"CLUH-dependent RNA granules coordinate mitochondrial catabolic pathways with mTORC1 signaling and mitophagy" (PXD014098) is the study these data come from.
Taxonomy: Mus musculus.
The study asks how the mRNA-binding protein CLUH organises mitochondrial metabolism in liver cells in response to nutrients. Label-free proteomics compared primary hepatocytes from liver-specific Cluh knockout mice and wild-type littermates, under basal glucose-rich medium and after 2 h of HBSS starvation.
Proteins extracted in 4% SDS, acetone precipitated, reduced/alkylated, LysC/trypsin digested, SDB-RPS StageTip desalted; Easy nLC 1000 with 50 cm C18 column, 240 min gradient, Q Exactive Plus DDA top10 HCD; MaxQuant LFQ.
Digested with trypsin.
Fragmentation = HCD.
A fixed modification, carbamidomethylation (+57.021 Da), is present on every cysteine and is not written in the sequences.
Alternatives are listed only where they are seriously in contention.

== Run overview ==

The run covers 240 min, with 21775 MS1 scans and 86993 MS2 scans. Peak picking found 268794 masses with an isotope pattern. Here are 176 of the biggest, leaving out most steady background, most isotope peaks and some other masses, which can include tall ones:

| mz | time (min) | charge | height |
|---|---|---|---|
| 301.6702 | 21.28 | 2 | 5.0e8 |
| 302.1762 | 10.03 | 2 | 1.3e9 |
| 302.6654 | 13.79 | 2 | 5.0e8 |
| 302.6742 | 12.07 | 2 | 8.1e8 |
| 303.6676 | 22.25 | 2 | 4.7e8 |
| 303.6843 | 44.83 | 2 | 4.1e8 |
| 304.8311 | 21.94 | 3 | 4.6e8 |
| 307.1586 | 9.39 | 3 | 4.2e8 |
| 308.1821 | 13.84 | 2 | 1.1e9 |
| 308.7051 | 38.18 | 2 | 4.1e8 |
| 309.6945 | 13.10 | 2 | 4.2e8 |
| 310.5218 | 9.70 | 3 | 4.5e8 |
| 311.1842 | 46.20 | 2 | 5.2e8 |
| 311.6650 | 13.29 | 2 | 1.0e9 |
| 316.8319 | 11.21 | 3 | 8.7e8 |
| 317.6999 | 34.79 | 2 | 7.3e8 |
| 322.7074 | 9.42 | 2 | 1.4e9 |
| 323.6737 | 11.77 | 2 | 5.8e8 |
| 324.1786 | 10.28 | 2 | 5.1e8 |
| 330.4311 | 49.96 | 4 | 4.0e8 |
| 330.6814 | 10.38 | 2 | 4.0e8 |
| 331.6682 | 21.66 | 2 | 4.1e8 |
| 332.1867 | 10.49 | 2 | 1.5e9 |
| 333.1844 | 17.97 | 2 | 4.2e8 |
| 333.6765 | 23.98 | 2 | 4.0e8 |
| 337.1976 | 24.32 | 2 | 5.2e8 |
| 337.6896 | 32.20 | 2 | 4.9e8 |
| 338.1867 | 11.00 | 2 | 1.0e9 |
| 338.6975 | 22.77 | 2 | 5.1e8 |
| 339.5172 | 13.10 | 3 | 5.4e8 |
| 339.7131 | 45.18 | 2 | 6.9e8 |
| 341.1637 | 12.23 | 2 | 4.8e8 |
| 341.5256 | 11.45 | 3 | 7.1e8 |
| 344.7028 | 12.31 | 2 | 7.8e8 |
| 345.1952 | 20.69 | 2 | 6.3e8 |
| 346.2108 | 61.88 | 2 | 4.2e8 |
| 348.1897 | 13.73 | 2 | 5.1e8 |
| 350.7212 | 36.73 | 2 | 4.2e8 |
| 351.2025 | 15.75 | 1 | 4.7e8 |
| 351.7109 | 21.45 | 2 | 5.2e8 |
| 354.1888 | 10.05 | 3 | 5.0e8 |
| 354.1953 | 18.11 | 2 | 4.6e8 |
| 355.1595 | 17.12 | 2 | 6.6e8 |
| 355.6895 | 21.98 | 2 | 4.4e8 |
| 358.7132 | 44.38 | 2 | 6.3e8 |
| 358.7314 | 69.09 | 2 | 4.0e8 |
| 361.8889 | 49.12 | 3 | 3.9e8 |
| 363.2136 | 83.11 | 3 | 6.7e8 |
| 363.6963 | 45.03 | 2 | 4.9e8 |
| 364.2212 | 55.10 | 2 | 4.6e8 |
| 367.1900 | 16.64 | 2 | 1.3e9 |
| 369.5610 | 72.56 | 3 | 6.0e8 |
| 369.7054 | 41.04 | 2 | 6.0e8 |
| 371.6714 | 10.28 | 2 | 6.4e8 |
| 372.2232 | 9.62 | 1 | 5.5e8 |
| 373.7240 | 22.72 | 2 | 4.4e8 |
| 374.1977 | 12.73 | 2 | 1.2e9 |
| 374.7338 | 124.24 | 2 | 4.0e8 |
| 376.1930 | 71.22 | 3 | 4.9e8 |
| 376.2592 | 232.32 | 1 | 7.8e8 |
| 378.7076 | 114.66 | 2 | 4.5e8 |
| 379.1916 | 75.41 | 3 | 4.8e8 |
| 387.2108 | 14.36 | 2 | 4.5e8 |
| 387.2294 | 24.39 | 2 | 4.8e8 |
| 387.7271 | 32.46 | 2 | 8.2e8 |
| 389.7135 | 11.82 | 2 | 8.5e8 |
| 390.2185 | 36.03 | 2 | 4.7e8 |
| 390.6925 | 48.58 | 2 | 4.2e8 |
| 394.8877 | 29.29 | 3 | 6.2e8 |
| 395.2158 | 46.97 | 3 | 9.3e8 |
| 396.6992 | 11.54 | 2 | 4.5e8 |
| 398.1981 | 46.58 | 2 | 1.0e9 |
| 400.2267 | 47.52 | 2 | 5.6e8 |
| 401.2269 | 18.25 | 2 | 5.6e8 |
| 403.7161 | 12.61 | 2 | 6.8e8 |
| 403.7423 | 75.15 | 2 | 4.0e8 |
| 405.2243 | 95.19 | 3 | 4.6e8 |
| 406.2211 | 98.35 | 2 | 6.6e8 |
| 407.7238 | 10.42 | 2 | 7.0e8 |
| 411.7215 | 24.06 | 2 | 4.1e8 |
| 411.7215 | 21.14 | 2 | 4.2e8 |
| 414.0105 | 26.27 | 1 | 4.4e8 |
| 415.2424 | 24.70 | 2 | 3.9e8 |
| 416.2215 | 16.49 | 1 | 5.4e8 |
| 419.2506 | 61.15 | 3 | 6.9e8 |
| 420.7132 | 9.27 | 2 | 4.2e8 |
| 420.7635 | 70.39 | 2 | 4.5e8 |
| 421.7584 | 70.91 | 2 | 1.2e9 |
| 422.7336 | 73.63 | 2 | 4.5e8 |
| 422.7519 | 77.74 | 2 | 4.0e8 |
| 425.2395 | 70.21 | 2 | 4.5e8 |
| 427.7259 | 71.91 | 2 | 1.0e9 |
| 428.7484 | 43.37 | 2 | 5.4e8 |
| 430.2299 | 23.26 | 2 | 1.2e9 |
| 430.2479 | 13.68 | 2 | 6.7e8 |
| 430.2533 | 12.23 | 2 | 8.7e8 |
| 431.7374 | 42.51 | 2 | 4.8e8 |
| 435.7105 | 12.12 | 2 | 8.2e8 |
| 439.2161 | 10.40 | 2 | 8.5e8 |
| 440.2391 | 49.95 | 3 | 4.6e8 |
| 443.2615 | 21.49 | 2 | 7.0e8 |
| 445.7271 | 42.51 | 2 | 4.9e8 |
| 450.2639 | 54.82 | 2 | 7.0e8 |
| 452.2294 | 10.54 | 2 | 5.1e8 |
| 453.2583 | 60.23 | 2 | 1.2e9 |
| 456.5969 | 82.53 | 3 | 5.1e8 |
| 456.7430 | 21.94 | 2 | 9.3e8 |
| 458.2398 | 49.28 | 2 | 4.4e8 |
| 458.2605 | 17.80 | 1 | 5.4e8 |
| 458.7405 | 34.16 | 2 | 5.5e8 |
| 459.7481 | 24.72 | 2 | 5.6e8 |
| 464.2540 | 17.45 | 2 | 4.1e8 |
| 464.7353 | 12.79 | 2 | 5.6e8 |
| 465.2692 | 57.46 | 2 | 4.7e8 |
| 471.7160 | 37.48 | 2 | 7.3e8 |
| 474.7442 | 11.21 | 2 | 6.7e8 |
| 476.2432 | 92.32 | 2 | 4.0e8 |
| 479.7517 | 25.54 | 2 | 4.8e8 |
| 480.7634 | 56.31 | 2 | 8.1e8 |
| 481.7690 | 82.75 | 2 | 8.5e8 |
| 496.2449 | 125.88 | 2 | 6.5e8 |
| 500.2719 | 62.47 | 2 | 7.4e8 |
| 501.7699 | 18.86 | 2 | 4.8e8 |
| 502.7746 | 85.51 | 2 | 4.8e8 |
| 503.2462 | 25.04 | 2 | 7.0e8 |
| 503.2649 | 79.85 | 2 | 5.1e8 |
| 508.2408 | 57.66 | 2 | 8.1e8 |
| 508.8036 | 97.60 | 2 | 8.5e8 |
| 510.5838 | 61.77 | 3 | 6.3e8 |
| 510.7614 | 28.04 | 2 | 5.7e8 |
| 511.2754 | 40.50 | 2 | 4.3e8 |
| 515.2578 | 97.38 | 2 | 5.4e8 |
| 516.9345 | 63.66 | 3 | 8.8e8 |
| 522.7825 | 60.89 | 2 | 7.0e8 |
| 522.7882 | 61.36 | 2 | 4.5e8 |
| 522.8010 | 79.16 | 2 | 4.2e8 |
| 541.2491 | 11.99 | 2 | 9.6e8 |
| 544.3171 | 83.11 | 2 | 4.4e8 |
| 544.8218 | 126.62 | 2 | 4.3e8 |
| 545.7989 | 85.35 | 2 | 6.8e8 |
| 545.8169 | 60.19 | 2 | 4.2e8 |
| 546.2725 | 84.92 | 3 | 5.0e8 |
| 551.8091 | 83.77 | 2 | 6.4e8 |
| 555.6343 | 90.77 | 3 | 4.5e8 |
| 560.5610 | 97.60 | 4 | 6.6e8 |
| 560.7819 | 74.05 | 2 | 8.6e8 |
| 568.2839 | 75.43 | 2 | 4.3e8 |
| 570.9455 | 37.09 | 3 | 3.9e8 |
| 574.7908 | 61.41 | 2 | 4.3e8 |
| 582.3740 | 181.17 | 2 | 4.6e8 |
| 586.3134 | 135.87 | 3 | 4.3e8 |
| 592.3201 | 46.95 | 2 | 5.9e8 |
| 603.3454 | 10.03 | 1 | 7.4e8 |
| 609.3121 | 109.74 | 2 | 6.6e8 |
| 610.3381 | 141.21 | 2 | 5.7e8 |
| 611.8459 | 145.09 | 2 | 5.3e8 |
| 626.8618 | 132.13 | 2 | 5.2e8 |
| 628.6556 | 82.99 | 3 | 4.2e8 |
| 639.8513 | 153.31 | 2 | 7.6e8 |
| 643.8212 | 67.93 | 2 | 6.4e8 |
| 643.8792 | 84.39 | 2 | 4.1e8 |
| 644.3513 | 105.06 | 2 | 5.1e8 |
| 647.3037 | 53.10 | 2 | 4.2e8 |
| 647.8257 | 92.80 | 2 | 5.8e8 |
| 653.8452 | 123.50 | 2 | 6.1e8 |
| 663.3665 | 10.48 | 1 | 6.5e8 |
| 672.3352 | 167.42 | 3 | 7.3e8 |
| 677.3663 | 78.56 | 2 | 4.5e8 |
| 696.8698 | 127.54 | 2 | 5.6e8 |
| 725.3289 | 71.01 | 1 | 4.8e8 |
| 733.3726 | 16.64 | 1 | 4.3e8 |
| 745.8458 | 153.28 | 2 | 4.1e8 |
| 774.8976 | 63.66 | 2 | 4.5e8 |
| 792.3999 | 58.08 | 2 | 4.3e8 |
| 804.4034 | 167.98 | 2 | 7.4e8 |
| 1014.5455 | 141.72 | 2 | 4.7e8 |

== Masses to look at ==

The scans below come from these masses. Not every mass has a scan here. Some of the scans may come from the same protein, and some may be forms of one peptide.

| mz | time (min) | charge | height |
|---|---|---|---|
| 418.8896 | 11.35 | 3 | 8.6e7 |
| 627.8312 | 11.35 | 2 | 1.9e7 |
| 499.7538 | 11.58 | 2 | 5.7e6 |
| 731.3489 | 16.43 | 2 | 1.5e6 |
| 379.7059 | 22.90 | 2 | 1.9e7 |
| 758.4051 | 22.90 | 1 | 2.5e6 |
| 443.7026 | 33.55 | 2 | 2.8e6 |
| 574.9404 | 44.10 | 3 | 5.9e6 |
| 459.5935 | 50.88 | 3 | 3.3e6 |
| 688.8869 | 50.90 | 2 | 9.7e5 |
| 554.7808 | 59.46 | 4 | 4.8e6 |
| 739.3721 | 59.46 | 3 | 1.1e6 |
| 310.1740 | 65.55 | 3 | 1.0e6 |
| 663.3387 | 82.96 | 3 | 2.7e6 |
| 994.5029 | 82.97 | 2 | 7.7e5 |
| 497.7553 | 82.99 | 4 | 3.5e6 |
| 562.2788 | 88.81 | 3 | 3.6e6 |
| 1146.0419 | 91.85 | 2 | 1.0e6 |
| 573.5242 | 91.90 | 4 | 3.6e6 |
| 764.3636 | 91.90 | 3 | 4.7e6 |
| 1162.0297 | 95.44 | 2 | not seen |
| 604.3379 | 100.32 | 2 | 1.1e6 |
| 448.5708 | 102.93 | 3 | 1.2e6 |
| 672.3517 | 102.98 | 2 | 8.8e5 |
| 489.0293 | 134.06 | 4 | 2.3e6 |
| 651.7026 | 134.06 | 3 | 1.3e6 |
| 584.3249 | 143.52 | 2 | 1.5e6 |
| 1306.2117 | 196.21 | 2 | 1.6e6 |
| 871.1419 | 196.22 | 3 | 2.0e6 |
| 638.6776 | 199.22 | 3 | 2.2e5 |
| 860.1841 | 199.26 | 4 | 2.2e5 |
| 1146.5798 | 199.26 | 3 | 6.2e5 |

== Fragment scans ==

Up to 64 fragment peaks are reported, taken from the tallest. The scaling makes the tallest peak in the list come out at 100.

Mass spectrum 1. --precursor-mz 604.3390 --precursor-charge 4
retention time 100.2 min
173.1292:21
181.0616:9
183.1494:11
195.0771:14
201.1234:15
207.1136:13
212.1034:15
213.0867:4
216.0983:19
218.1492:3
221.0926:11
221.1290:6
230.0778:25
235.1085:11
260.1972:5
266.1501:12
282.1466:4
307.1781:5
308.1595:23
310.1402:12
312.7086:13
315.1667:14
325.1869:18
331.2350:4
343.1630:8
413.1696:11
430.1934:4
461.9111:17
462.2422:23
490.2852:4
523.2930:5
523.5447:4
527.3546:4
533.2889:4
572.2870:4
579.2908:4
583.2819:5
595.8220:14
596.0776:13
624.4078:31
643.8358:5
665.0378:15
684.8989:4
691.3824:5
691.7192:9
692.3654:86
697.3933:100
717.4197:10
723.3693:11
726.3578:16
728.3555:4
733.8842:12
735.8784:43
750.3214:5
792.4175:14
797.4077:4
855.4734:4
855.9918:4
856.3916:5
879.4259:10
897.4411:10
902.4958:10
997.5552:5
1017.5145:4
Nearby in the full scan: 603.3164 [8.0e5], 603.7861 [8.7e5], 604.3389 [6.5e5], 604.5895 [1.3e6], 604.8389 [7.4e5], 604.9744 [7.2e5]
Labelled peaks:
- 260.1972: y2 +LK
- 331.2350: y3 +A
- 527.3546: y5 +PV
- 624.4078: y6 +P
- 312.7086: y6++
- 855.4734: y16++
- 665.0378: y19+++ +PSV
- 697.3933: y20+++ +P
- 523.2930: y20++++
- 212.1034: b2 +NP
- 325.1869: b3 +L
- 195.0771: b2-NH3
- 307.1781: b3-H2O
- 308.1595: b3-NH3
- 282.1466: int PPS
- 315.1667: int ADK
- 343.1630: int GVAD
- 523.5447: y20++++ isotope
First choice: NPLPPSVGVADKKEETQPPVALK
Estimated confidence: 90%
Protein: SERPINE1 mRNA-binding protein 1 (Serbp1, Q9CY58)

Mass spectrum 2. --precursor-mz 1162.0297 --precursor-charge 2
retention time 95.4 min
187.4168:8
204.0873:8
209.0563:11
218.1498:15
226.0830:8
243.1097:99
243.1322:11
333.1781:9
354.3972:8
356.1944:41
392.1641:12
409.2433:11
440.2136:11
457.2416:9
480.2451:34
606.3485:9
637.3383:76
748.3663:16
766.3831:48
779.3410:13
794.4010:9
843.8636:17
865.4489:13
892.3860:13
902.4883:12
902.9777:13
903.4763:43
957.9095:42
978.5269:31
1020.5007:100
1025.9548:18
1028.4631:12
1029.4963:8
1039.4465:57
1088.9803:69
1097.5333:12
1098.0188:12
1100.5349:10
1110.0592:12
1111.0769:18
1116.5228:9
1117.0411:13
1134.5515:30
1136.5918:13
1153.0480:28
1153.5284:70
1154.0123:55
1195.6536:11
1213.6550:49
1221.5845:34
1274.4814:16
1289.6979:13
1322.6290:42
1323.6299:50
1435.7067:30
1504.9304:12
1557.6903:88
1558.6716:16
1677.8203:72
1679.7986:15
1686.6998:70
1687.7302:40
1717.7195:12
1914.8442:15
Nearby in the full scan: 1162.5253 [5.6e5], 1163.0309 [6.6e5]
Labelled peaks: no assignments
First choice: no reliable match

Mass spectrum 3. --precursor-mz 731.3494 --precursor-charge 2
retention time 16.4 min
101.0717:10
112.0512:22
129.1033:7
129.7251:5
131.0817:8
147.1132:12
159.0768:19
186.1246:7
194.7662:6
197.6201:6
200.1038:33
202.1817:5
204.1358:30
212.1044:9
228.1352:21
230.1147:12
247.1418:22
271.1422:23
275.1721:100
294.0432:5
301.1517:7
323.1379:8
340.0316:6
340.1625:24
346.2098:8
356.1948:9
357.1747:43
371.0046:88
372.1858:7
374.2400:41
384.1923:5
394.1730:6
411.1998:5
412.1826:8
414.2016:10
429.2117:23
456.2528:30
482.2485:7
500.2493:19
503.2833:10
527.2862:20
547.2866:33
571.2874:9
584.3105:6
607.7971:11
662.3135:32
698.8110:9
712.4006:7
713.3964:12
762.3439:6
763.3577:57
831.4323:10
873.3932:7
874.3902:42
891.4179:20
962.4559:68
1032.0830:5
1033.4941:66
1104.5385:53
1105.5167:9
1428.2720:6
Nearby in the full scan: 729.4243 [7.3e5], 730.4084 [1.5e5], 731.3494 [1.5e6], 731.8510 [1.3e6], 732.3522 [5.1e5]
Labelled peaks:
- 147.1132: y1 +K
- 204.1358: y2 +G
- 275.1721: y3 +A
- 346.2098: y4 +A
- 547.2866: y6 +SN
- 662.3135: y7 +N[+0.9840]
- 763.3577: y8 +T
- 891.4179: y9 +Q
- 962.4559: y10 +A
- 1033.4941: y11 +A
- 1104.5385: y12 +A
- 159.0768: b2 +SA
- 230.1147: b3 +A
- 429.2117: b5 +QA
- 500.2493: b6 +A
- 571.2874: b7 +A
- 129.1033: y1-H2O
- 186.1246: y2-H2O
- 874.3902: y9-NH3
- 607.7971: y13-H2O++
- 212.1044: b3-H2O
- 340.1625: b4-H2O
- 411.1998: b5-H2O
- 412.1826: b5-NH3
- 131.0817: a2
- 200.1038: int AQ
- 271.1422: int AAQ
- 301.1517: int AQT
- 101.0717: imm(Q)
First choice: SAAQAAAQTN[+0.9840]SNAAGK
Estimated confidence: 98%
Protein: SERPINE1 mRNA-binding protein 1 (Serbp1, Q9CY58)

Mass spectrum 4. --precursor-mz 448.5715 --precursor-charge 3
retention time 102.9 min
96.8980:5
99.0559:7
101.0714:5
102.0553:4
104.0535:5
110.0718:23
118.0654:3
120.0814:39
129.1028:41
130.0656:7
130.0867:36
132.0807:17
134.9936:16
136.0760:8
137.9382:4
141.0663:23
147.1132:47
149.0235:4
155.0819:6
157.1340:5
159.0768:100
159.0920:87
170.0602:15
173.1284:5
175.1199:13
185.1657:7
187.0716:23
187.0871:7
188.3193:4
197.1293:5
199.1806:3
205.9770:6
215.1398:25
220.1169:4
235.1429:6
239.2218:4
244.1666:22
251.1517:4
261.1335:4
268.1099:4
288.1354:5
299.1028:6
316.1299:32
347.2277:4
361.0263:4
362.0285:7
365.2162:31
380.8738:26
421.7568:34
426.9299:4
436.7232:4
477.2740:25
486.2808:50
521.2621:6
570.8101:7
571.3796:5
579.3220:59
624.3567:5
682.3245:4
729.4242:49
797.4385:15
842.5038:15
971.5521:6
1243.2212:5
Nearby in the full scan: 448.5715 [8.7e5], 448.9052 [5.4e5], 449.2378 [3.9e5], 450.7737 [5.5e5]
Labelled peaks:
- 147.1132: y1 +K
- 347.2277: y3 +SI
- 729.4242: y6 +PRE
- 365.2162: y6++
- 842.5038: y7 +I
- 421.7568: y7++
- 971.5521: y8 +E
- 486.2808: y8++
- 579.3220: y9++ +W
- 187.0716: b2 +DA
- 129.1028: y1-H2O
- 130.0867: y1-NH3
- 477.2740: y8-H2O++
- 570.8101: y9-NH3++
- 159.0768: a2
- 288.1354: int WE-CO
- 316.1299: int WE
- 102.0553: imm(E)
- 159.0920: imm(W)
First choice: DAWEIPRESIK
Estimated confidence: 99%
Protein: Tyrosine-protein kinase Lyn (Lyn, P25911)

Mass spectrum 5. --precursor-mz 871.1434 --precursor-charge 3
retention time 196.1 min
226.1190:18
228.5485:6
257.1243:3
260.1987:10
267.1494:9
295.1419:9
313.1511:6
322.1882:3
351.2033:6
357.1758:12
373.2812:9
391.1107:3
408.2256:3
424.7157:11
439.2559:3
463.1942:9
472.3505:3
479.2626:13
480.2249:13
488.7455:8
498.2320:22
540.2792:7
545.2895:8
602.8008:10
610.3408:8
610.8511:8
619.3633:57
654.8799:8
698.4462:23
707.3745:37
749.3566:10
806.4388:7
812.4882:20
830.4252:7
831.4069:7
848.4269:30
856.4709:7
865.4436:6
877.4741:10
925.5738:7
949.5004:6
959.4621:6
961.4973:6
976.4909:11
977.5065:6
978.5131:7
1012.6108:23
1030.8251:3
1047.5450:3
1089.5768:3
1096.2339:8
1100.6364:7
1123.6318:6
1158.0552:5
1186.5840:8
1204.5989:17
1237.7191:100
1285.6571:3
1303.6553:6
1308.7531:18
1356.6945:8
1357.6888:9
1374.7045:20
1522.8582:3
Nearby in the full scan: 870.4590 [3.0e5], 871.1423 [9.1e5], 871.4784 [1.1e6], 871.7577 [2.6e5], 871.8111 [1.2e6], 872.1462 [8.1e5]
Labelled peaks:
- 260.1987: y2 +LK
- 373.2812: y3 +L
- 472.3505: y4 +V
- 698.4462: y6 +PE
- 812.4882: y7 +N
- 925.5738: y8 +L
- 1012.6108: y9 +S
- 1237.7191: y11 +PQ
- 619.3633: y11++
- 1308.7531: y12 +A
- 654.8799: y12++
- 1522.8582: y14 +DV
- 257.1243: b2 +QQ
- 498.2320: b5 +GPS
- 749.3566: b8 +PPG
- 848.4269: b9 +V
- 976.4909: b10 +Q
- 1089.5768: b11 +L
- 1204.5989: b12 +D
- 1303.6553: b13 +V
- 1374.7045: b14 +A
- 1123.6318: y10-NH3
- 610.8511: y11-NH3++
- 480.2249: b5-H2O
- 830.4252: b9-H2O
- 831.4069: b9-NH3
- 959.4621: b10-NH3
- 1186.5840: b12-H2O
- 1285.6571: b13-H2O
- 1356.6945: b14-H2O
- 1357.6888: b14-NH3
- 226.1190: int PQ
- 295.1419: int PQS-H2O
- 313.1511: int PQS
- 351.2033: int PPGV
- 357.1758: int QLD
- 439.2559: int PEVL
- 479.2626: int PPGVQ
- 540.2792: int PQSLN
First choice: QQGPSPPGVQLDVAPQSLNPEVLLK
Estimated confidence: 99%
Protein: Bcl-2-like protein 13 (Bcl2l13, P59017)

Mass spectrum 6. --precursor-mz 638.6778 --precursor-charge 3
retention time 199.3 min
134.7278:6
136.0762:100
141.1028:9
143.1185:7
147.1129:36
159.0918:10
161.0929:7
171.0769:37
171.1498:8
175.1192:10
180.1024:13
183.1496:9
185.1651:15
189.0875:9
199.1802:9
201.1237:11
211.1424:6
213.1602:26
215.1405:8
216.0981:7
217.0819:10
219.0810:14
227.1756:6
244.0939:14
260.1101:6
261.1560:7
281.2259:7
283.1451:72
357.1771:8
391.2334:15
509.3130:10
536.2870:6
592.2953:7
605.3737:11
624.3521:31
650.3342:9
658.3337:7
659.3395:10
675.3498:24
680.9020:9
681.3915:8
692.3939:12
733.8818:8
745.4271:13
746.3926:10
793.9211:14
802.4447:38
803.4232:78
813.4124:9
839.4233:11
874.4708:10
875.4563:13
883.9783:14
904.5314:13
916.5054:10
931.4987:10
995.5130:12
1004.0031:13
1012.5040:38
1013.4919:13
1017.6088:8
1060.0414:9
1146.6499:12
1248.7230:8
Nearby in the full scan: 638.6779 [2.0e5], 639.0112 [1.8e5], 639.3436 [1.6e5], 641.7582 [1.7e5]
Labelled peaks:
- 147.1129: y1 +K
- 261.1560: y2 +N
- 536.2870: y4 +FQ
- 692.3939: y5 +R
- 904.5314: y7 +LV
- 1017.6088: y8 +I
- 509.3130: y8++
- 1146.6499: y9 +E
- 624.3521: y10++ +T
- 680.9020: y11++ +L
- 745.4271: y12++ +E
- 802.4447: y13++ +N
- 883.9783: y14++ +Y
- 675.3498: y5-NH3
- 793.9211: y13-NH3++
- 875.4563: b14-H2O++
- 283.1451: a2
- 185.1651: int LV-CO
- 199.1802: int IL-CO
- 213.1602: int LV
- 215.1405: int LT
- 216.0981: int NE-CO
- 227.1756: int IL
- 244.0939: int NE
- 357.1771: int NEL
- 136.0762: imm(Y)
First choice: FYNELTEILVRFQNK
Estimated confidence: 99%
Protein: Programmed cell death 6-interacting protein (Pdcd6ip, Q9WU78)

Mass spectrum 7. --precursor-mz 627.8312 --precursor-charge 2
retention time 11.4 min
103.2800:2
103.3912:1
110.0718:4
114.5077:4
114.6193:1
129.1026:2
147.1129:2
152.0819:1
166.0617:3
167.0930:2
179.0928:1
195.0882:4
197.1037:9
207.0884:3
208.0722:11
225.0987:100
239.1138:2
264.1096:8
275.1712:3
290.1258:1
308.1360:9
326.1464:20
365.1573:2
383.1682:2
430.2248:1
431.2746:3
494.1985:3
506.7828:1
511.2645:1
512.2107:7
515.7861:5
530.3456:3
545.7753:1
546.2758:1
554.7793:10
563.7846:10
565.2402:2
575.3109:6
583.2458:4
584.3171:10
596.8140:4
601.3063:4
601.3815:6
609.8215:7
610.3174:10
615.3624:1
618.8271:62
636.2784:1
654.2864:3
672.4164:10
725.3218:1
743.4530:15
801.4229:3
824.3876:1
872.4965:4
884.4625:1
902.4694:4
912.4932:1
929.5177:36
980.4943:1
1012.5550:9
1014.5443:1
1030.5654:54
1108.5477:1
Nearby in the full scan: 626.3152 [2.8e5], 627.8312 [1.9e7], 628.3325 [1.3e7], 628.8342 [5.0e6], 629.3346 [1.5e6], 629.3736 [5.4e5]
Labelled peaks:
- 147.1129: y1 +K
- 275.1712: y3 +GA
- 431.2746: y4 +R
- 530.3456: y5 +V
- 601.3815: y6 +A
- 672.4164: y7 +A
- 743.4530: y8 +A
- 872.4965: y9 +E
- 929.5177: y10 +G
- 1030.5654: y11 +T
- 515.7861: y11++
- 584.3171: y12++ +H
- 225.0987: b2 +SH
- 326.1464: b3 +T
- 383.1682: b4 +G
- 512.2107: b5 +E
- 583.2458: b6 +A
- 654.2864: b7 +A
- 725.3218: b8 +A
- 824.3876: b9 +V
- 980.4943: b10 +R
- 1108.5477: b12 +GA
- 554.7793: b12++
- 129.1026: y1-H2O
- 912.4932: y10-NH3
- 1012.5550: y11-H2O
- 506.7828: y11-H2O++
- 575.3109: y12-H2O++
- 207.0884: b2-H2O
- 308.1360: b3-H2O
- 365.1573: b4-H2O
- 494.1985: b5-H2O
- 565.2402: b6-H2O
- 636.2784: b7-H2O
- 545.7753: b12-H2O++
- 197.1037: a2
- 618.8271: precursor-H2O++
- 239.1138: int HT
- 110.0718: imm(H)
- 546.2758: b12-H2O++ isotope
First choice: SHTGEAAAVRGAK
Estimated confidence: 99%
Protein: Bcl-2-like protein 13 (Bcl2l13, P59017)

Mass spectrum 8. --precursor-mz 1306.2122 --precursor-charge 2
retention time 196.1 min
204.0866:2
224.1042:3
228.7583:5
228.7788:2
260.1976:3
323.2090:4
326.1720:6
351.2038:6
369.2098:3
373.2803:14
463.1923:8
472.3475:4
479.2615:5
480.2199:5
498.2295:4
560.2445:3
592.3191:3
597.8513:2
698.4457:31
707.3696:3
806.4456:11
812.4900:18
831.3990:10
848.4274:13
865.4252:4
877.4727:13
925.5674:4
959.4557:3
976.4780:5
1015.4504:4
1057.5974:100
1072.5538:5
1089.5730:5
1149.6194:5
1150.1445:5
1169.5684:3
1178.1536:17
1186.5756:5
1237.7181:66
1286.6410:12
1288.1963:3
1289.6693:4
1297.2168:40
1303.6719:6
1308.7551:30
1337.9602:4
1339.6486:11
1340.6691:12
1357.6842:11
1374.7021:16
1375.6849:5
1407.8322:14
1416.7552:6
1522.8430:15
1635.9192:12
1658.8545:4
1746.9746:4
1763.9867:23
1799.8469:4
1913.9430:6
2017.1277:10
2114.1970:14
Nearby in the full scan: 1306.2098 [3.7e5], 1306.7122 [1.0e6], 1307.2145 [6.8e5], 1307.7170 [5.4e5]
The same neutral mass as scan 5, in a different charge state and at about the same time. The peaks in common include that scan's y3, y4, y6, y7, y8, y11, y12 and y14.
Labelled peaks:
- 260.1976: y2 +LK
- 373.2803: y3 +L
- 472.3475: y4 +V
- 698.4457: y6 +PE
- 812.4900: y7 +N
- 925.5674: y8 +L
- 1237.7181: y11 +PQS
- 1308.7551: y12 +A
- 1407.8322: y13 +V
- 1522.8430: y14 +D
- 1635.9192: y15 +L
- 1763.9867: y16 +Q
- 2017.1277: y19 +PGV
- 2114.1970: y20 +P
- 1057.5974: y20++
- 1149.6194: y22++ +PS
- 1178.1536: y23++ +G
- 498.2295: b5
- 848.4274: b9
- 976.4780: b10 +Q
- 1089.5730: b11 +L
- 1303.6719: b13 +DV
- 1374.7021: b14 +A
- 1913.9430: b19
- 1746.9746: y16-NH3
- 480.2199: b5-H2O
- 831.3990: b9-NH3
- 959.4557: b10-NH3
- 1072.5538: b11-NH3
- 1186.5756: b12-H2O
- 1286.6410: b13-NH3
- 1357.6842: b14-NH3
- 1297.2168: precursor-H2O++
- 326.1720: int PEV
- 351.2038: int PPGV
- 479.2615: int PPGVQ
First choice: QQGPSPPGVQLDVAPQSLNPEVLLK
Estimated confidence: 99%
Protein: Bcl-2-like protein 13 (Bcl2l13, P59017)

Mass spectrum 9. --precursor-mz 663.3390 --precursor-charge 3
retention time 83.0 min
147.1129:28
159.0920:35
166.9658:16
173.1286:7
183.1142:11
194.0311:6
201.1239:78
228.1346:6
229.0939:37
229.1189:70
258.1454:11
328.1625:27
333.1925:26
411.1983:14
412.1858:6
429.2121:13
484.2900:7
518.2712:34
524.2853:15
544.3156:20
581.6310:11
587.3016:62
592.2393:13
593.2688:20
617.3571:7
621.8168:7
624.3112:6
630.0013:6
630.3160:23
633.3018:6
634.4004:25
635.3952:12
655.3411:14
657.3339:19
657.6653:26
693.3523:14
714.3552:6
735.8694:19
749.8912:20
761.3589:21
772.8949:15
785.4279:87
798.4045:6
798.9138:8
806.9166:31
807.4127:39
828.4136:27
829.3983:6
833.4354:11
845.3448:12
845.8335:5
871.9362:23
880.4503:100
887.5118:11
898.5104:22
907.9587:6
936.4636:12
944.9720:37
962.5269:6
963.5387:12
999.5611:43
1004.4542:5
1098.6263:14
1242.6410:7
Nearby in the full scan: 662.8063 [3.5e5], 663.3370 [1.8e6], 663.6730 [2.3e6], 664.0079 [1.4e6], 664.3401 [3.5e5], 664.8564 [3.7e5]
Labelled peaks:
- 147.1129: y1 +K
- 333.1925: y2 +W
- 518.2712: y4 +GQ
- 633.3018: y5 +D
- 761.3589: y7 +GA
- 1004.4542: y9 +NE
- 693.3523: y12++ +RKP
- 749.8912: y13++ +I
- 806.9166: y14++ +N
- 880.4503: y15++ +F
- 587.3016: y15+++
- 944.9720: y16++ +E
- 630.3160: y16+++
- 229.1189: b2 +VE
- 887.5118: b7
- 735.8694: b13++
- 828.4136: b15++ +GQ
- 798.4045: y14-NH3++
- 871.9362: y15-NH3++
- 936.4636: y16-NH3++
- 201.1239: a2
- 657.3339: precursor-H2O+++
- 657.6653: precursor-NH3+++
- 228.1346: int NI
- 159.0920: imm(W)
- 807.4127: y14++ isotope
First choice: VEFNIRKPNEGADGQWK
Estimated confidence: 99%
Protein: SERPINE1 mRNA-binding protein 1 (Serbp1, Q9CY58)

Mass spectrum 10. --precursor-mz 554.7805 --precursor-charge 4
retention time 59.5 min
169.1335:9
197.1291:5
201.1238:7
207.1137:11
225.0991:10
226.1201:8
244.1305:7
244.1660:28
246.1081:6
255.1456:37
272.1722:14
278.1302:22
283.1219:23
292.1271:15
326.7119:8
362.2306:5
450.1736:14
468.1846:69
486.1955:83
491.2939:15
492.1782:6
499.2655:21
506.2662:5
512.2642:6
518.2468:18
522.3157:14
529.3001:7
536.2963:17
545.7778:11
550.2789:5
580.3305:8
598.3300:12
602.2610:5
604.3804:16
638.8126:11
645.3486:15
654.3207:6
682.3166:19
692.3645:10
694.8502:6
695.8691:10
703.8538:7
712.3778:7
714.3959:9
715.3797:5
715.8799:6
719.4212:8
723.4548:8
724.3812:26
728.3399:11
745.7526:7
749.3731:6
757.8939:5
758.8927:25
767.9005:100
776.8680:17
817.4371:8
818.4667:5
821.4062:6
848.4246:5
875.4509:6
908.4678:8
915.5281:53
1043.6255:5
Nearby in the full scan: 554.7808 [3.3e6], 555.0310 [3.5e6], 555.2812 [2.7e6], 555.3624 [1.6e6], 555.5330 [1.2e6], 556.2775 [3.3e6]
Labelled peaks:
- 491.2939: y4
- 604.3804: y5 +L
- 818.4667: y7 +VD
- 915.5281: y8 +P
- 1043.6255: y9 +K
- 522.3157: y9++
- 645.3486: y11++ +MD
- 695.8691: y12++ +T
- 724.3812: y13++ +G
- 767.9005: y14++ +S
- 512.2642: y14+++
- 817.4371: y15++ +V
- 225.0991: b2 +HS
- 486.1955: b5 +SSS
- 292.1271: b6++ +P
- 682.3166: b7 +V
- 715.3797: y13-H2O++
- 715.8799: y13-NH3++
- 758.8927: y14-H2O++
- 468.1846: b5-H2O
- 283.1219: b6-H2O++
- 654.3207: a7
- 550.2789: precursor-H2O++++
- 169.1335: int PV-CO
- 197.1291: int PV
- 201.1238: int LS
- 244.1305: int DK
- 246.1081: int SGT
First choice: HSSSSPVSGTMDKPVDLSTRK
Estimated confidence: 99%
Protein: E3 SUMO-protein ligase RanBP2 (Ranbp2, Q9ERU9)

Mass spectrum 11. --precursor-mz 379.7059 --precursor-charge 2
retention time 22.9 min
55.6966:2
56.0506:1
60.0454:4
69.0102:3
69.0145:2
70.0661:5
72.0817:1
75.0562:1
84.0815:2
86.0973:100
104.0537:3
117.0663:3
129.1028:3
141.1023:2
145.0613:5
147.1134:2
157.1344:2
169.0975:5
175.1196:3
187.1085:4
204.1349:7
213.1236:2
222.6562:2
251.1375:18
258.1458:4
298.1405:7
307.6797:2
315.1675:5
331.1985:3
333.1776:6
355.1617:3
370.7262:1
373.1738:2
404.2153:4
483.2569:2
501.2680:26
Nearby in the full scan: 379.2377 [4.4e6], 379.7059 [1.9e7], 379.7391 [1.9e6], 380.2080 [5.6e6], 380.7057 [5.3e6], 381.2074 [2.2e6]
Labelled peaks:
- 147.1134: y1 +K
- 204.1349: y2 +G
- 333.1776: y3 +E
- 404.2153: y4 +A
- 501.2680: y5 +P
- 251.1375: y5++
- 307.6797: y6++ +L
- 145.0613: b2 +SG
- 258.1458: b3 +L
- 129.1028: y1-H2O
- 187.1085: y2-NH3
- 315.1675: y3-H2O
- 483.2569: y5-H2O
- 60.0454: a1
- 117.0663: a2
- 141.1023: int PA-CO
- 169.0975: int PA
- 298.1405: int PAE
- 355.1617: int PAEG
- 70.0661: imm(P)
- 84.0815: imm(K-NH3)
- 86.0973: imm(L/I)
First choice: SGLPAEGK
Estimated confidence: 99%
Protein: Bcl-2-like protein 13 (Bcl2l13, P59017)

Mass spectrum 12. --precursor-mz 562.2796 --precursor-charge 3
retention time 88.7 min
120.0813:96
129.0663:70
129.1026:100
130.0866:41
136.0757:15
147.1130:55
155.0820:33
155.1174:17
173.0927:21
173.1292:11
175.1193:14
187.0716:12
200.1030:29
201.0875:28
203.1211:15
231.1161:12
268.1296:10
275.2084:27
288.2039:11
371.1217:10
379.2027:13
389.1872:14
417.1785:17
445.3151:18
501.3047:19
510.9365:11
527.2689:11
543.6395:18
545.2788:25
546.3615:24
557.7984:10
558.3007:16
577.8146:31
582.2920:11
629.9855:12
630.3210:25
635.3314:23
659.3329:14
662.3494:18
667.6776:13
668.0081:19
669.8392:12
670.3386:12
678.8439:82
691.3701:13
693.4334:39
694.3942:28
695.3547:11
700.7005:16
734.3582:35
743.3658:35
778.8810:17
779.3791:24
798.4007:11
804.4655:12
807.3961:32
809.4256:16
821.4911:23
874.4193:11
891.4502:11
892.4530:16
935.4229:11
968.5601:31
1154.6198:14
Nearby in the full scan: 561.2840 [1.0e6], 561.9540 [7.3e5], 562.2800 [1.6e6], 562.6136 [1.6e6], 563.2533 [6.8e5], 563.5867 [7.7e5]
Labelled peaks:
- 147.1130: y1 +K
- 275.2084: y2 +K
- 445.3151: y4 +GI
- 546.3615: y5 +T
- 693.4334: y6 +F
- 821.4911: y7 +Q
- 968.5601: y8 +F
- 1154.6198: y10 +GQ[+0.9840]
- 577.8146: y10++
- 635.3314: y11++ +D
- 678.8439: y12++ +S
- 743.3658: y13++ +E
- 778.8810: y14++ +A
- 807.3961: y15++ +G
- 129.0663: b2 +AG
- 200.1030: b3 +A
- 129.1026: y1-H2O
- 130.0866: y1-NH3
- 804.4655: y7-NH3
- 669.8392: y12-H2O++
- 734.3582: y13-H2O++
- 173.0927: int AE-CO
- 187.0716: int GQ[+0.9840]
- 201.0875: int AE
- 120.0813: imm(F)
- 670.3386: y12-H2O++ isotope
- 779.3791: y14++ isotope
First choice: AGAESDGQ[+0.9840]FQFTGIKK
Estimated confidence: 98%
Protein: ATP synthase F(0) complex subunit k, mitochondrial (Atp5mk, Q78IK2)

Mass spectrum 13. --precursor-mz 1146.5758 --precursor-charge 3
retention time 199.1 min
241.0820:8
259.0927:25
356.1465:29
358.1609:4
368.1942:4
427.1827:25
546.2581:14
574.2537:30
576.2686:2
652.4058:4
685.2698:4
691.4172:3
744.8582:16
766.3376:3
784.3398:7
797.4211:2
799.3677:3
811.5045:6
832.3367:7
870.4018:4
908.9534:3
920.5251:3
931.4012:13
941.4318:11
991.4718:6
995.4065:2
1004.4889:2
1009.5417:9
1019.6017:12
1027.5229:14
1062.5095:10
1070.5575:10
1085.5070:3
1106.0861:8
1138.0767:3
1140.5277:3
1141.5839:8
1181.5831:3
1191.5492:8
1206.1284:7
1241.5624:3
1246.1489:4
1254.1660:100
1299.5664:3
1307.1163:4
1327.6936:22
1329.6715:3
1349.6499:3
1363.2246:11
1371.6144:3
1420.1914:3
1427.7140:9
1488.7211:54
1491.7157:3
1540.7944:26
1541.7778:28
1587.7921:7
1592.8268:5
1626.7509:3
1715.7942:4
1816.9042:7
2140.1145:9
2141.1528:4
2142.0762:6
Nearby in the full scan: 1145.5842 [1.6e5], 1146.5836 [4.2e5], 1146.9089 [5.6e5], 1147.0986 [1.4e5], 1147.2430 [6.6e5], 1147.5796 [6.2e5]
Labelled peaks:
- 991.4718: y8
- 1062.5095: y9 +A
- 1191.5492: y10 +E
- 1488.7211: y13 +PTV
- 744.8582: y13++
- 1587.7921: y14 +V
- 1816.9042: y16 +TQ
- 908.9534: y16++
- 2140.1145: y19 +PLL
- 1070.5575: y19++
- 1106.0861: y20++ +A
- 1141.5839: y21++ +A
- 1254.1660: y24++ +PGA
- 1327.6936: y25++ +F
- 1363.2246: y26++ +A
- 1427.7140: y27++ +E
- 1540.7944: y29++ +PE
- 1027.5229: y29+++
- 259.0927: b2 +EE
- 358.1609: b3 +V
- 784.3398: b7
- 931.4012: b8 +F
- 241.0820: b2-H2O
- 766.3376: b7-H2O
- 356.1465: int PEE
- 368.1942: int PGAAA
- 427.1827: int PEEA
- 574.2537: int PEEAF
- 652.4058: int PLLTQV
First choice: EEVPEEAFPGAAAPLLTQVPTVEAPEMMRAEK
Estimated confidence: 90%
Protein: Bcl-2-like protein 13 (Bcl2l13, P59017)

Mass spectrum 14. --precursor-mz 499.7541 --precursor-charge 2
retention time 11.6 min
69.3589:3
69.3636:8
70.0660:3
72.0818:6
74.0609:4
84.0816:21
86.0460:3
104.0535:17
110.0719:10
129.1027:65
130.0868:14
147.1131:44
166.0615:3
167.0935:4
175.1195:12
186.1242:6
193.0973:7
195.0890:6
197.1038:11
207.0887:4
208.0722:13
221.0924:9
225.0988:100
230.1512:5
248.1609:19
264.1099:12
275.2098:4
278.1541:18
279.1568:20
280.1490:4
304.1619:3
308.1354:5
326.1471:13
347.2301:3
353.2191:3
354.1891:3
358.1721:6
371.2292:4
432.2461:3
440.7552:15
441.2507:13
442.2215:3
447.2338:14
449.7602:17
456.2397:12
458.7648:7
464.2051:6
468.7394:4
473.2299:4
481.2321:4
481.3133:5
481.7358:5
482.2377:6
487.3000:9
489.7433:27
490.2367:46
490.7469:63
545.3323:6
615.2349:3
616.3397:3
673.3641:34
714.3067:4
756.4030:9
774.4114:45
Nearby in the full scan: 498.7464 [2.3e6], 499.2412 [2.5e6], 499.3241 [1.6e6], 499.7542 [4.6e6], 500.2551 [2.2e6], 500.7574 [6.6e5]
Relative to scan 7, this peptide measures about 256.15 Da lighter. Shared peaks include scan 7's b2 and b3. Shifted by that mass: scan 7's y4 to 175.1195 (y1 here), y8 to 487.3000 (y5 here), y9 to 616.3397 (y6 here), y10 to 673.3641 (y7 here), y11 to 774.4114 (y8 here).
Labelled peaks:
- 175.1195: y1 +R
- 487.3000: y5
- 616.3397: y6 +E
- 673.3641: y7 +G
- 774.4114: y8 +T
- 456.2397: y9++ +H
- 225.0988: b2 +SH
- 326.1471: b3 +T
- 756.4030: y8-H2O
- 447.2338: y9-H2O++
- 207.0887: b2-H2O
- 308.1354: b3-H2O
- 197.1038: a2
- 490.7469: precursor-H2O++
- 72.0818: imm(V)
- 74.0609: imm(T)
- 110.0719: imm(H)
First choice: SHTGEAAAVR
Estimated confidence: 99%
Protein: Bcl-2-like protein 13 (Bcl2l13, P59017)

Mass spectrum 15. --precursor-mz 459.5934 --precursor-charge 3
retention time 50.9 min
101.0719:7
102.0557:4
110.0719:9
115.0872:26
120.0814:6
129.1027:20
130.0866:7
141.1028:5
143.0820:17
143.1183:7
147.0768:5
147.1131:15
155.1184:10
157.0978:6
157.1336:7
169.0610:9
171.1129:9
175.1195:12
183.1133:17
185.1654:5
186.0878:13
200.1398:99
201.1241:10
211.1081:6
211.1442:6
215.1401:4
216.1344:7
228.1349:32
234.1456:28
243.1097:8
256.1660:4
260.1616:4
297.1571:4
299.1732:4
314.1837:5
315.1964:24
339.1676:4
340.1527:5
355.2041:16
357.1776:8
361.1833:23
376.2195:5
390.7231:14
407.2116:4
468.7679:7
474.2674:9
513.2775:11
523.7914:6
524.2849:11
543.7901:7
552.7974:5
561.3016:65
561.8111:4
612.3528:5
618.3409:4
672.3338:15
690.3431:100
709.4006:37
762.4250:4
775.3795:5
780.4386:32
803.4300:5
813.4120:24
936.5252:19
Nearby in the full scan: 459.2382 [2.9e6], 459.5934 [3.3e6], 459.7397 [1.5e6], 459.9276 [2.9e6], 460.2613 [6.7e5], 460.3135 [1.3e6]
Labelled peaks:
- 147.1131: y1 +K
- 376.2195: y3 +TQ
- 513.2775: y4 +H
- 612.3528: y5 +V
- 709.4006: y6 +P
- 355.2041: y6++
- 780.4386: y7 +A
- 390.7231: y7++
- 936.5252: y9 +GV
- 468.7679: y9++
- 143.0820: b2 +AA
- 256.1660: b3 +L
- 129.1027: y1-H2O
- 130.0866: y1-NH3
- 762.4250: y7-H2O
- 523.7914: y10-H2O++
- 524.2849: y10-NH3++
- 552.7974: y11-NH3++
- 115.0872: a2
- 243.1097: int GQG
- 299.1732: int LGQ
- 101.0719: imm(Q)
- 110.0719: imm(H)
First choice: AALGQGVAPVHTQK
Estimated confidence: 99%
Protein: Treacle protein (Tcof1, O08784)
Likely interfering peptide: NLESLGER (2+), giving y1 175.1195, b2 228.1349, b3 357.1776, y3 361.1833, y4 474.2674, y5 561.3016, y6 690.3431, y7 803.4300

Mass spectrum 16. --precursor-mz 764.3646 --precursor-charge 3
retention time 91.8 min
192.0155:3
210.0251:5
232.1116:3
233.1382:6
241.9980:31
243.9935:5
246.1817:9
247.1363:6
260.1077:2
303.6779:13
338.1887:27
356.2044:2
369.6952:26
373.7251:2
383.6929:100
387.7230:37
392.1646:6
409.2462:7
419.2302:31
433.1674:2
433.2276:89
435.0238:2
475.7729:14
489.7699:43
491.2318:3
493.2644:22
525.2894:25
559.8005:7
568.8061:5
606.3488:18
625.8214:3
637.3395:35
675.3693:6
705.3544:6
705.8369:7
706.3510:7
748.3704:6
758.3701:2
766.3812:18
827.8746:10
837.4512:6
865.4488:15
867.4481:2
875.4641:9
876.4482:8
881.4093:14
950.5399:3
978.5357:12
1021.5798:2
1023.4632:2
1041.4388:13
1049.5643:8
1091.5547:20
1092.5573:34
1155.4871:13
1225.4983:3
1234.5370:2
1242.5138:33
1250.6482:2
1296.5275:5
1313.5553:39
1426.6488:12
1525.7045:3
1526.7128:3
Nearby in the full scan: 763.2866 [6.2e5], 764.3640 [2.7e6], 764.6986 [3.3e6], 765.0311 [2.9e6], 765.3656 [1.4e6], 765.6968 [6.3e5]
Labelled peaks:
- 246.1817: y2 +VK
- 409.2462: y3 +Y
- 637.3395: y5 +PM
- 881.4093: y7 +DE
- 1041.4388: y8 +C
- 1155.4871: y9 +N
- 1242.5138: y10 +S
- 1313.5553: y11 +A
- 1426.6488: y12 +L
- 356.2044: b3 +RQA
- 493.2644: b4 +H
- 247.1363: b4++
- 606.3488: b5 +L
- 303.6779: b5++
- 766.3812: b6 +C
- 383.6929: b6++
- 865.4488: b7 +V
- 433.2276: b7++
- 978.5357: b8 +L
- 489.7699: b8++
- 1049.5643: b9 +A
- 525.2894: b9++
- 568.8061: b10++ +S
- 1250.6482: b11 +N
- 625.8214: b11++
- 705.8369: b12++ +C
- 1525.7045: b13 +D
- 827.8746: b14++ +E
- 1023.4632: b17++ +PMY
- 1225.4983: y10-NH3
- 1296.5275: y11-NH3
- 748.3704: b6-H2O
- 559.8005: b10-H2O++
- 837.4512: a7
- 950.5399: a8
- 1021.5798: a9
- 758.3701: precursor-H2O+++
- 232.1116: int CV-CO
- 260.1077: int CV
- 392.1646: int PMY
- 491.2318: int PMYV
- 1526.7128: b13 isotope
First choice: RQAHLCVLASNCDEPMYVK
Estimated confidence: 99%
Protein: Small ribosomal subunit protein eS12 (Rps12, P63323)

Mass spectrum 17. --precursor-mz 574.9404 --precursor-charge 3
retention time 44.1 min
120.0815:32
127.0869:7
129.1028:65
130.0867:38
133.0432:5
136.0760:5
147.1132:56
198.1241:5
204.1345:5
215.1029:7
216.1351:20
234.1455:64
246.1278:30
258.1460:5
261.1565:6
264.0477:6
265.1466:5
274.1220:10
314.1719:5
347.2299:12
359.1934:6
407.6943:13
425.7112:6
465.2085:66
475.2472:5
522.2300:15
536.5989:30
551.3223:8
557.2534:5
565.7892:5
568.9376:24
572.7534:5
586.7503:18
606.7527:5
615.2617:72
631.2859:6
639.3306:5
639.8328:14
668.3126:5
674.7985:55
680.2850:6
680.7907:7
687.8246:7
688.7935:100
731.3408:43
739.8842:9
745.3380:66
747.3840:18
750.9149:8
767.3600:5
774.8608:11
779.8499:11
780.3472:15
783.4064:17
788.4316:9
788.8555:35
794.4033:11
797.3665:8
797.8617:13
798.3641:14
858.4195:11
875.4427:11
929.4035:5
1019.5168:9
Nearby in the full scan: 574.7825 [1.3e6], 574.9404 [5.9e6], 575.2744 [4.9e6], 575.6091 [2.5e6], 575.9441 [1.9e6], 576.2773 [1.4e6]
Labelled peaks:
- 147.1132: y1 +K
- 234.1455: y2 +S
- 347.2299: y3 +L
- 551.3223: y5 +GF
- 794.4033: y7 +NE
- 536.5989: y14+++
- 407.6943: b7++
- 929.4035: b8 +D
- 465.2085: b8++
- 522.2300: b9++ +N
- 586.7503: b10++ +E
- 615.2617: b11++ +G
- 688.7935: b12++ +F
- 745.3380: b13++ +L
- 788.8555: b14++ +S
- 129.1028: y1-H2O
- 130.0867: y1-NH3
- 216.1351: y2-H2O
- 668.3126: b6-NH3
- 606.7527: b11-NH3++
- 680.2850: b12-NH3++
- 779.8499: b14-H2O++
- 780.3472: b14-NH3++
- 568.9376: precursor-H2O+++
- 120.0815: imm(F)
- 680.7907: b12-NH3++ isotope
First choice: DRREAGEDNEGFLSK
Estimated confidence: 99%
Protein: DnaJ homolog subfamily A member 3, mitochondrial (Dnaja3, Q99M87)

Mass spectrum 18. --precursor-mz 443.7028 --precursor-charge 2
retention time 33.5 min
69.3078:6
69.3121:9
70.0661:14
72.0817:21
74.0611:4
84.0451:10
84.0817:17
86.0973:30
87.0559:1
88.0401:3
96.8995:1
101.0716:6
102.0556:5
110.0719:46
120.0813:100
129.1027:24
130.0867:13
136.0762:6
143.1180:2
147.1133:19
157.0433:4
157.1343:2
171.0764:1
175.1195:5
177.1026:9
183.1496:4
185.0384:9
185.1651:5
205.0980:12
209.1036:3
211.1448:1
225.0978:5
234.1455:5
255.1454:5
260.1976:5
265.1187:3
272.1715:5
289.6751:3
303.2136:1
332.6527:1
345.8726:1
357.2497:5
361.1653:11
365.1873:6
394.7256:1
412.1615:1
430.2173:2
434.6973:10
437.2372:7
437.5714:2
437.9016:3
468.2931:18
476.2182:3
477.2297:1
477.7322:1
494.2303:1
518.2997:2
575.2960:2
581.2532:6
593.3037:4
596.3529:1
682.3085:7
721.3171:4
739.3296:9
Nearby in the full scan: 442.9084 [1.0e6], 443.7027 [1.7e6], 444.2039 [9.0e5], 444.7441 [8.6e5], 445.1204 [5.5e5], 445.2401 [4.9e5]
Labelled peaks:
- 147.1133: y1 +K
- 234.1455: y2 +S
- 365.1873: y3 +M
- 494.2303: y4 +E
- 682.3085: y6 +TS
- 739.3296: y7 +G
- 205.0980: b2 +FG
- 129.1027: y1-H2O
- 130.0867: y1-NH3
- 476.2182: y4-H2O
- 332.6527: y6-H2O++
- 721.3171: y7-H2O
- 361.1653: y7-H2O++
- 177.1026: a2
- 434.6973: precursor-H2O++
- 74.0611: imm(T)
- 84.0451: imm(E-H2O)
- 84.0817: imm(K-NH3)
- 102.0556: imm(E)
- 120.0813: imm(F)
First choice: FGTSEMSK
Estimated confidence: 99%
Protein: E3 SUMO-protein ligase RanBP2 (Ranbp2, Q9ERU9)

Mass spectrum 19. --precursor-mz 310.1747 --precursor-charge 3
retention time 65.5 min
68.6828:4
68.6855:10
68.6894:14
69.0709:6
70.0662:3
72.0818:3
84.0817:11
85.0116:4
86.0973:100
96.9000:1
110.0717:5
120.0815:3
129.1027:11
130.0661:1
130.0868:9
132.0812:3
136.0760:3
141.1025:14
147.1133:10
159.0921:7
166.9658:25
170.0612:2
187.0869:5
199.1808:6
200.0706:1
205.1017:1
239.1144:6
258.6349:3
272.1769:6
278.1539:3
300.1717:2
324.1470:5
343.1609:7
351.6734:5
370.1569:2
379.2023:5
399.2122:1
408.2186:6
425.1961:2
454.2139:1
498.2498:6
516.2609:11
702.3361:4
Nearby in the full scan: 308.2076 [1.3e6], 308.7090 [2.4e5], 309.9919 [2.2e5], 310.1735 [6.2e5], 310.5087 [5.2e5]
Labelled peaks:
- 147.1133: y1 +K
- 278.1539: y2 +M
- 379.2023: y3 +T
- 516.2609: y4 +H
- 258.6349: y4++
- 702.3361: y5 +W
- 351.6734: y5++
- 408.2186: y6++ +L
- 129.1027: y1-H2O
- 130.0868: y1-NH3
- 498.2498: y4-H2O
- 343.1609: y5-NH3++
- 399.2122: y6-H2O++
- 199.1808: a2
- 239.1144: int HT
- 272.1769: int LW-CO
- 300.1717: int LW
- 324.1470: int WH
- 370.1569: int HTM
- 425.1961: int WHT
- 84.0817: imm(K-NH3)
- 86.0973: imm(L/I)
- 110.0717: imm(H)
- 159.0921: imm(W)
First choice: ILWHTMK
Estimated confidence: 99%
Protein: E3 SUMO-protein ligase RanBP2 (Ranbp2, Q9ERU9)

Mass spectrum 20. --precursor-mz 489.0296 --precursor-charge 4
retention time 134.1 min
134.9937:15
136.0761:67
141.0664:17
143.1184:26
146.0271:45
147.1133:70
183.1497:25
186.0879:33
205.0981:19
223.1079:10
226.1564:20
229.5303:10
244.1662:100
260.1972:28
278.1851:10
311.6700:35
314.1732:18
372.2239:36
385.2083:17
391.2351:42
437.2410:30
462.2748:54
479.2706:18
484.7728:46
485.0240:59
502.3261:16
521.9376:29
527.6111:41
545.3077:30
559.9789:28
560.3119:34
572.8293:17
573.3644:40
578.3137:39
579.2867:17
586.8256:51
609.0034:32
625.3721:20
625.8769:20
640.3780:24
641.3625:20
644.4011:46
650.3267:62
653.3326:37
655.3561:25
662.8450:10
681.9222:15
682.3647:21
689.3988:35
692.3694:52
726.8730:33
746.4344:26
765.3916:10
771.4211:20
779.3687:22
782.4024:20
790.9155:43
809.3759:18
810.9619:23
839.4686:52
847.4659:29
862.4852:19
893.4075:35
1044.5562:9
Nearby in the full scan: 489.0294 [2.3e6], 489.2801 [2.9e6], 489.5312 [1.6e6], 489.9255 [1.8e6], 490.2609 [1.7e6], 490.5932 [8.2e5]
Labelled peaks:
- 147.1133: y1 +K
- 260.1972: y2 +I
- 502.3261: y4 +EL
- 573.3644: y5 +A
- 644.4011: y6 +A
- 391.2351: y7++ +H
- 625.3721: y11++
- 681.9222: y12++ +I
- 746.4344: y13++ +E
- 810.9619: y14++ +E
- 839.4686: y15++ +G
- 559.9789: y15+++
- 609.0034: y16+++ +F
- 586.8256: b10++
- 655.3561: b11++ +H
- 437.2410: b11+++
- 790.9155: b14++ +AAE
- 527.6111: b14+++
- 847.4659: b15++ +L
- 223.1079: b4-NH3++
- 578.3137: b10-NH3++
- 682.3647: b12-NH3++
- 782.4024: b14-NH3++
- 484.7728: precursor-NH3++++
- 205.0981: int FG
- 314.1732: int EIA
- 385.2083: int AAEL
- 485.0240: precursor-NH3++++ isotope
- 560.3119: y15+++ isotope
- 625.8769: y11++ isotope
First choice: KFGEEIARLQHAAELIK
Estimated confidence: 99%
Protein: Programmed cell death 6-interacting protein (Pdcd6ip, Q9WU78)
Likely interfering peptide: DGIHNLENIAFPK (3+), giving y2 244.1662, y4 462.2748, b6 650.3267, y6 689.3988, b7 779.3687

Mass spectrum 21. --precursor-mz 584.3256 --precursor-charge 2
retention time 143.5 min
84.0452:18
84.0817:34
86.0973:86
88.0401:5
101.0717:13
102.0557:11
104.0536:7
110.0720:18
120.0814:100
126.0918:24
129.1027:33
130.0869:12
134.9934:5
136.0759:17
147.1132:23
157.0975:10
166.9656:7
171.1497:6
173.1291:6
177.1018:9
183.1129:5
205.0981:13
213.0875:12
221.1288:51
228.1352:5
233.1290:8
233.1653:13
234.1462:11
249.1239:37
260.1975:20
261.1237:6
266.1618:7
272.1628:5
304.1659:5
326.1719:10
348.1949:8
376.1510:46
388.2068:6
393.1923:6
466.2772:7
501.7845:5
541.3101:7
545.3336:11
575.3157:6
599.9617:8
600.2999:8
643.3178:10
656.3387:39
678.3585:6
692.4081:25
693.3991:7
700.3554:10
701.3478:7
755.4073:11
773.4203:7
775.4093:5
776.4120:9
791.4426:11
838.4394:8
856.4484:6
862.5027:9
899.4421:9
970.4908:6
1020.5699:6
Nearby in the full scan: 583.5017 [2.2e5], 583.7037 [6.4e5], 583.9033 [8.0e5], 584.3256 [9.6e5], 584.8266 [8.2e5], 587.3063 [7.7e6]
Labelled peaks: no assignments
First choice: no peptide assigned

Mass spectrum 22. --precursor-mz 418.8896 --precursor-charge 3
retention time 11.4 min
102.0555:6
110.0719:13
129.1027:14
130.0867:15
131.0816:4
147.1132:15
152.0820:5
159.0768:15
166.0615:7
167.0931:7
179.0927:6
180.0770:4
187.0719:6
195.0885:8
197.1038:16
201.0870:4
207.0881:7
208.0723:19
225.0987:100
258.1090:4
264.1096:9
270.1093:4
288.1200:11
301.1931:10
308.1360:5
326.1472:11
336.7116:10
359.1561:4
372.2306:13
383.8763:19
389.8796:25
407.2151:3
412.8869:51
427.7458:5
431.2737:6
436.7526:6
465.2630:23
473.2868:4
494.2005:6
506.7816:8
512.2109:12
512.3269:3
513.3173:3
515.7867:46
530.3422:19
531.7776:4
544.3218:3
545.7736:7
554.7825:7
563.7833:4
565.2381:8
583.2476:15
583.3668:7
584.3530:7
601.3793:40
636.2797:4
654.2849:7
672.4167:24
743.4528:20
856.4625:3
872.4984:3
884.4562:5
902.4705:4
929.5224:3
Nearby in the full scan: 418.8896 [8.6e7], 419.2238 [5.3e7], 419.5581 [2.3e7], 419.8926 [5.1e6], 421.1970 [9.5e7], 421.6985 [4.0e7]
Same neutral mass as scan 7, in a different charge state and at about the same time. The peaks in common include scan 7's y4, y5, y6, y7, y8, y9, y10 and y11++.
Labelled peaks:
- 147.1132: y1 +K
- 431.2737: y4 +RGA
- 530.3422: y5 +V
- 601.3793: y6 +A
- 301.1931: y6++
- 672.4167: y7 +A
- 336.7116: y7++
- 743.4528: y8 +A
- 372.2306: y8++
- 872.4984: y9 +E
- 436.7526: y9++
- 929.5224: y10 +G
- 465.2630: y10++
- 515.7867: y11++ +T
- 389.8796: y12+++ +H
- 225.0987: b2 +SH
- 326.1472: b3 +T
- 512.2109: b5 +GE
- 583.2476: b6 +A
- 654.2849: b7 +A
- 554.7825: b12++
- 129.1027: y1-H2O
- 130.0867: y1-NH3
- 513.3173: y5-NH3
- 584.3530: y6-NH3
- 427.7458: y9-H2O++
- 506.7816: y11-H2O++
- 207.0881: b2-H2O
- 308.1360: b3-H2O
- 494.2005: b5-H2O
- 565.2381: b6-H2O
- 636.2797: b7-H2O
- 545.7736: b12-H2O++
- 197.1038: a2
- 412.8869: precursor-H2O+++
- 131.0816: int TG-CO
- 159.0768: int TG
- 187.0719: int GE
- 201.0870: int EA
- 258.1090: int GEA
- 270.1093: int TGE-H2O
- 288.1200: int TGE
- 359.1561: int TGEA
- 102.0555: imm(E)
- 110.0719: imm(H)
First choice: SHTGEAAAVRGAK
Estimated confidence: 99%
Protein: Bcl-2-like protein 13 (Bcl2l13, P59017)

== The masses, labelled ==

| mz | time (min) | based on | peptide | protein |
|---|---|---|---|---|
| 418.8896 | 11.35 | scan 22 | SHTGEAAAVRGAK | Bcl2l13 |
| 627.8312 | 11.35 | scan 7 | SHTGEAAAVRGAK | Bcl2l13 |
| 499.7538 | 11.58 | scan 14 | SHTGEAAAVR | Bcl2l13 |
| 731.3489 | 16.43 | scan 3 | SAAQAAAQTN[+0.9840]SNAAGK | Serbp1 |
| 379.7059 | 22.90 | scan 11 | SGLPAEGK | Bcl2l13 |
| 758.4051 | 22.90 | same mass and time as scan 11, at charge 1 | SGLPAEGK | Bcl2l13 |
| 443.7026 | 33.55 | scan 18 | FGTSEMSK | Ranbp2 |
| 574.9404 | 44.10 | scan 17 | DRREAGEDNEGFLSK | Dnaja3 |
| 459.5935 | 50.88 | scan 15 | AALGQGVAPVHTQK | Tcof1 |
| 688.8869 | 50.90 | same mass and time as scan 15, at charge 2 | AALGQGVAPVHTQK | Tcof1 |
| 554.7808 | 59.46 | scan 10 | HSSSSPVSGTMDKPVDLSTRK | Ranbp2 |
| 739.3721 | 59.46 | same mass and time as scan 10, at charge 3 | HSSSSPVSGTMDKPVDLSTRK | Ranbp2 |
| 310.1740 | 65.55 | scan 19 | ILWHTMK | Ranbp2 |
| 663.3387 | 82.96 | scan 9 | VEFNIRKPNEGADGQWK | Serbp1 |
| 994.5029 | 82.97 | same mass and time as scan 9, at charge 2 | VEFNIRKPNEGADGQWK | Serbp1 |
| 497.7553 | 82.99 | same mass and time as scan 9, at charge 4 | VEFNIRKPNEGADGQWK | Serbp1 |
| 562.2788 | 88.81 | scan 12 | AGAESDGQ[+0.9840]FQFTGIKK | Atp5mk |
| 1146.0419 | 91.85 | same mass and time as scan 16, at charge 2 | RQAHLCVLASNCDEPMYVK | Rps12 |
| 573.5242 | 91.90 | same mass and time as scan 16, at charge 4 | RQAHLCVLASNCDEPMYVK | Rps12 |
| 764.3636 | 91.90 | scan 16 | RQAHLCVLASNCDEPMYVK | Rps12 |
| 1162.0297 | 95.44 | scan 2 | unknown | - |
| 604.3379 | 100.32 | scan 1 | NPLPPSVGVADKKEETQPPVALK | Serbp1 |
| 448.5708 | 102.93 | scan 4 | DAWEIPRESIK | Lyn |
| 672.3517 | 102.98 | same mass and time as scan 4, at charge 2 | DAWEIPRESIK | Lyn |
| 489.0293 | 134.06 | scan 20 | KFGEEIARLQHAAELIK | Pdcd6ip |
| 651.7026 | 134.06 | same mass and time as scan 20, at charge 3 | KFGEEIARLQHAAELIK | Pdcd6ip |
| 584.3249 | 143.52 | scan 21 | unknown | - |
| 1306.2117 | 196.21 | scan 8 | QQGPSPPGVQLDVAPQSLNPEVLLK | Bcl2l13 |
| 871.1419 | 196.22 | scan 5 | QQGPSPPGVQLDVAPQSLNPEVLLK | Bcl2l13 |
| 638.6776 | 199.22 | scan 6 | FYNELTEILVRFQNK | Pdcd6ip |
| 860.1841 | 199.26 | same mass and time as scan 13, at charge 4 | EEVPEEAFPGAAAPLLTQVPTVEAPEMMRAEK | Bcl2l13 |
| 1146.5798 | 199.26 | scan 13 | EEVPEEAFPGAAAPLLTQVPTVEAPEMMRAEK | Bcl2l13 |

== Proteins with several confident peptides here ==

- Scans 1, 3 and 9: 3 peptides of SERPINE1 mRNA-binding protein 1 (Serbp1, Q9CY58). These scans cover residues 53-68, 80-102 and 303-319 of its 407 residues.
- Scans 5, 7, 8, 11, 13, 14 and 22: 5 peptides of Bcl-2-like protein 13 (Bcl2l13, P59017). These scans cover residues 31-55, 310-341 and 387-407 of its 434 residues.
- Scans 6 and 20: 2 peptides of Programmed cell death 6-interacting protein (Pdcd6ip, Q9WU78). These scans cover residues 269-285 and 676-690 of its 869 residues.
- Scans 10, 18 and 19: 3 peptides of E3 SUMO-protein ligase RanBP2 (Ranbp2, Q9ERU9). These scans cover residues 1538-1545, 2637-2657 and 2789-2795 of its 3053 residues.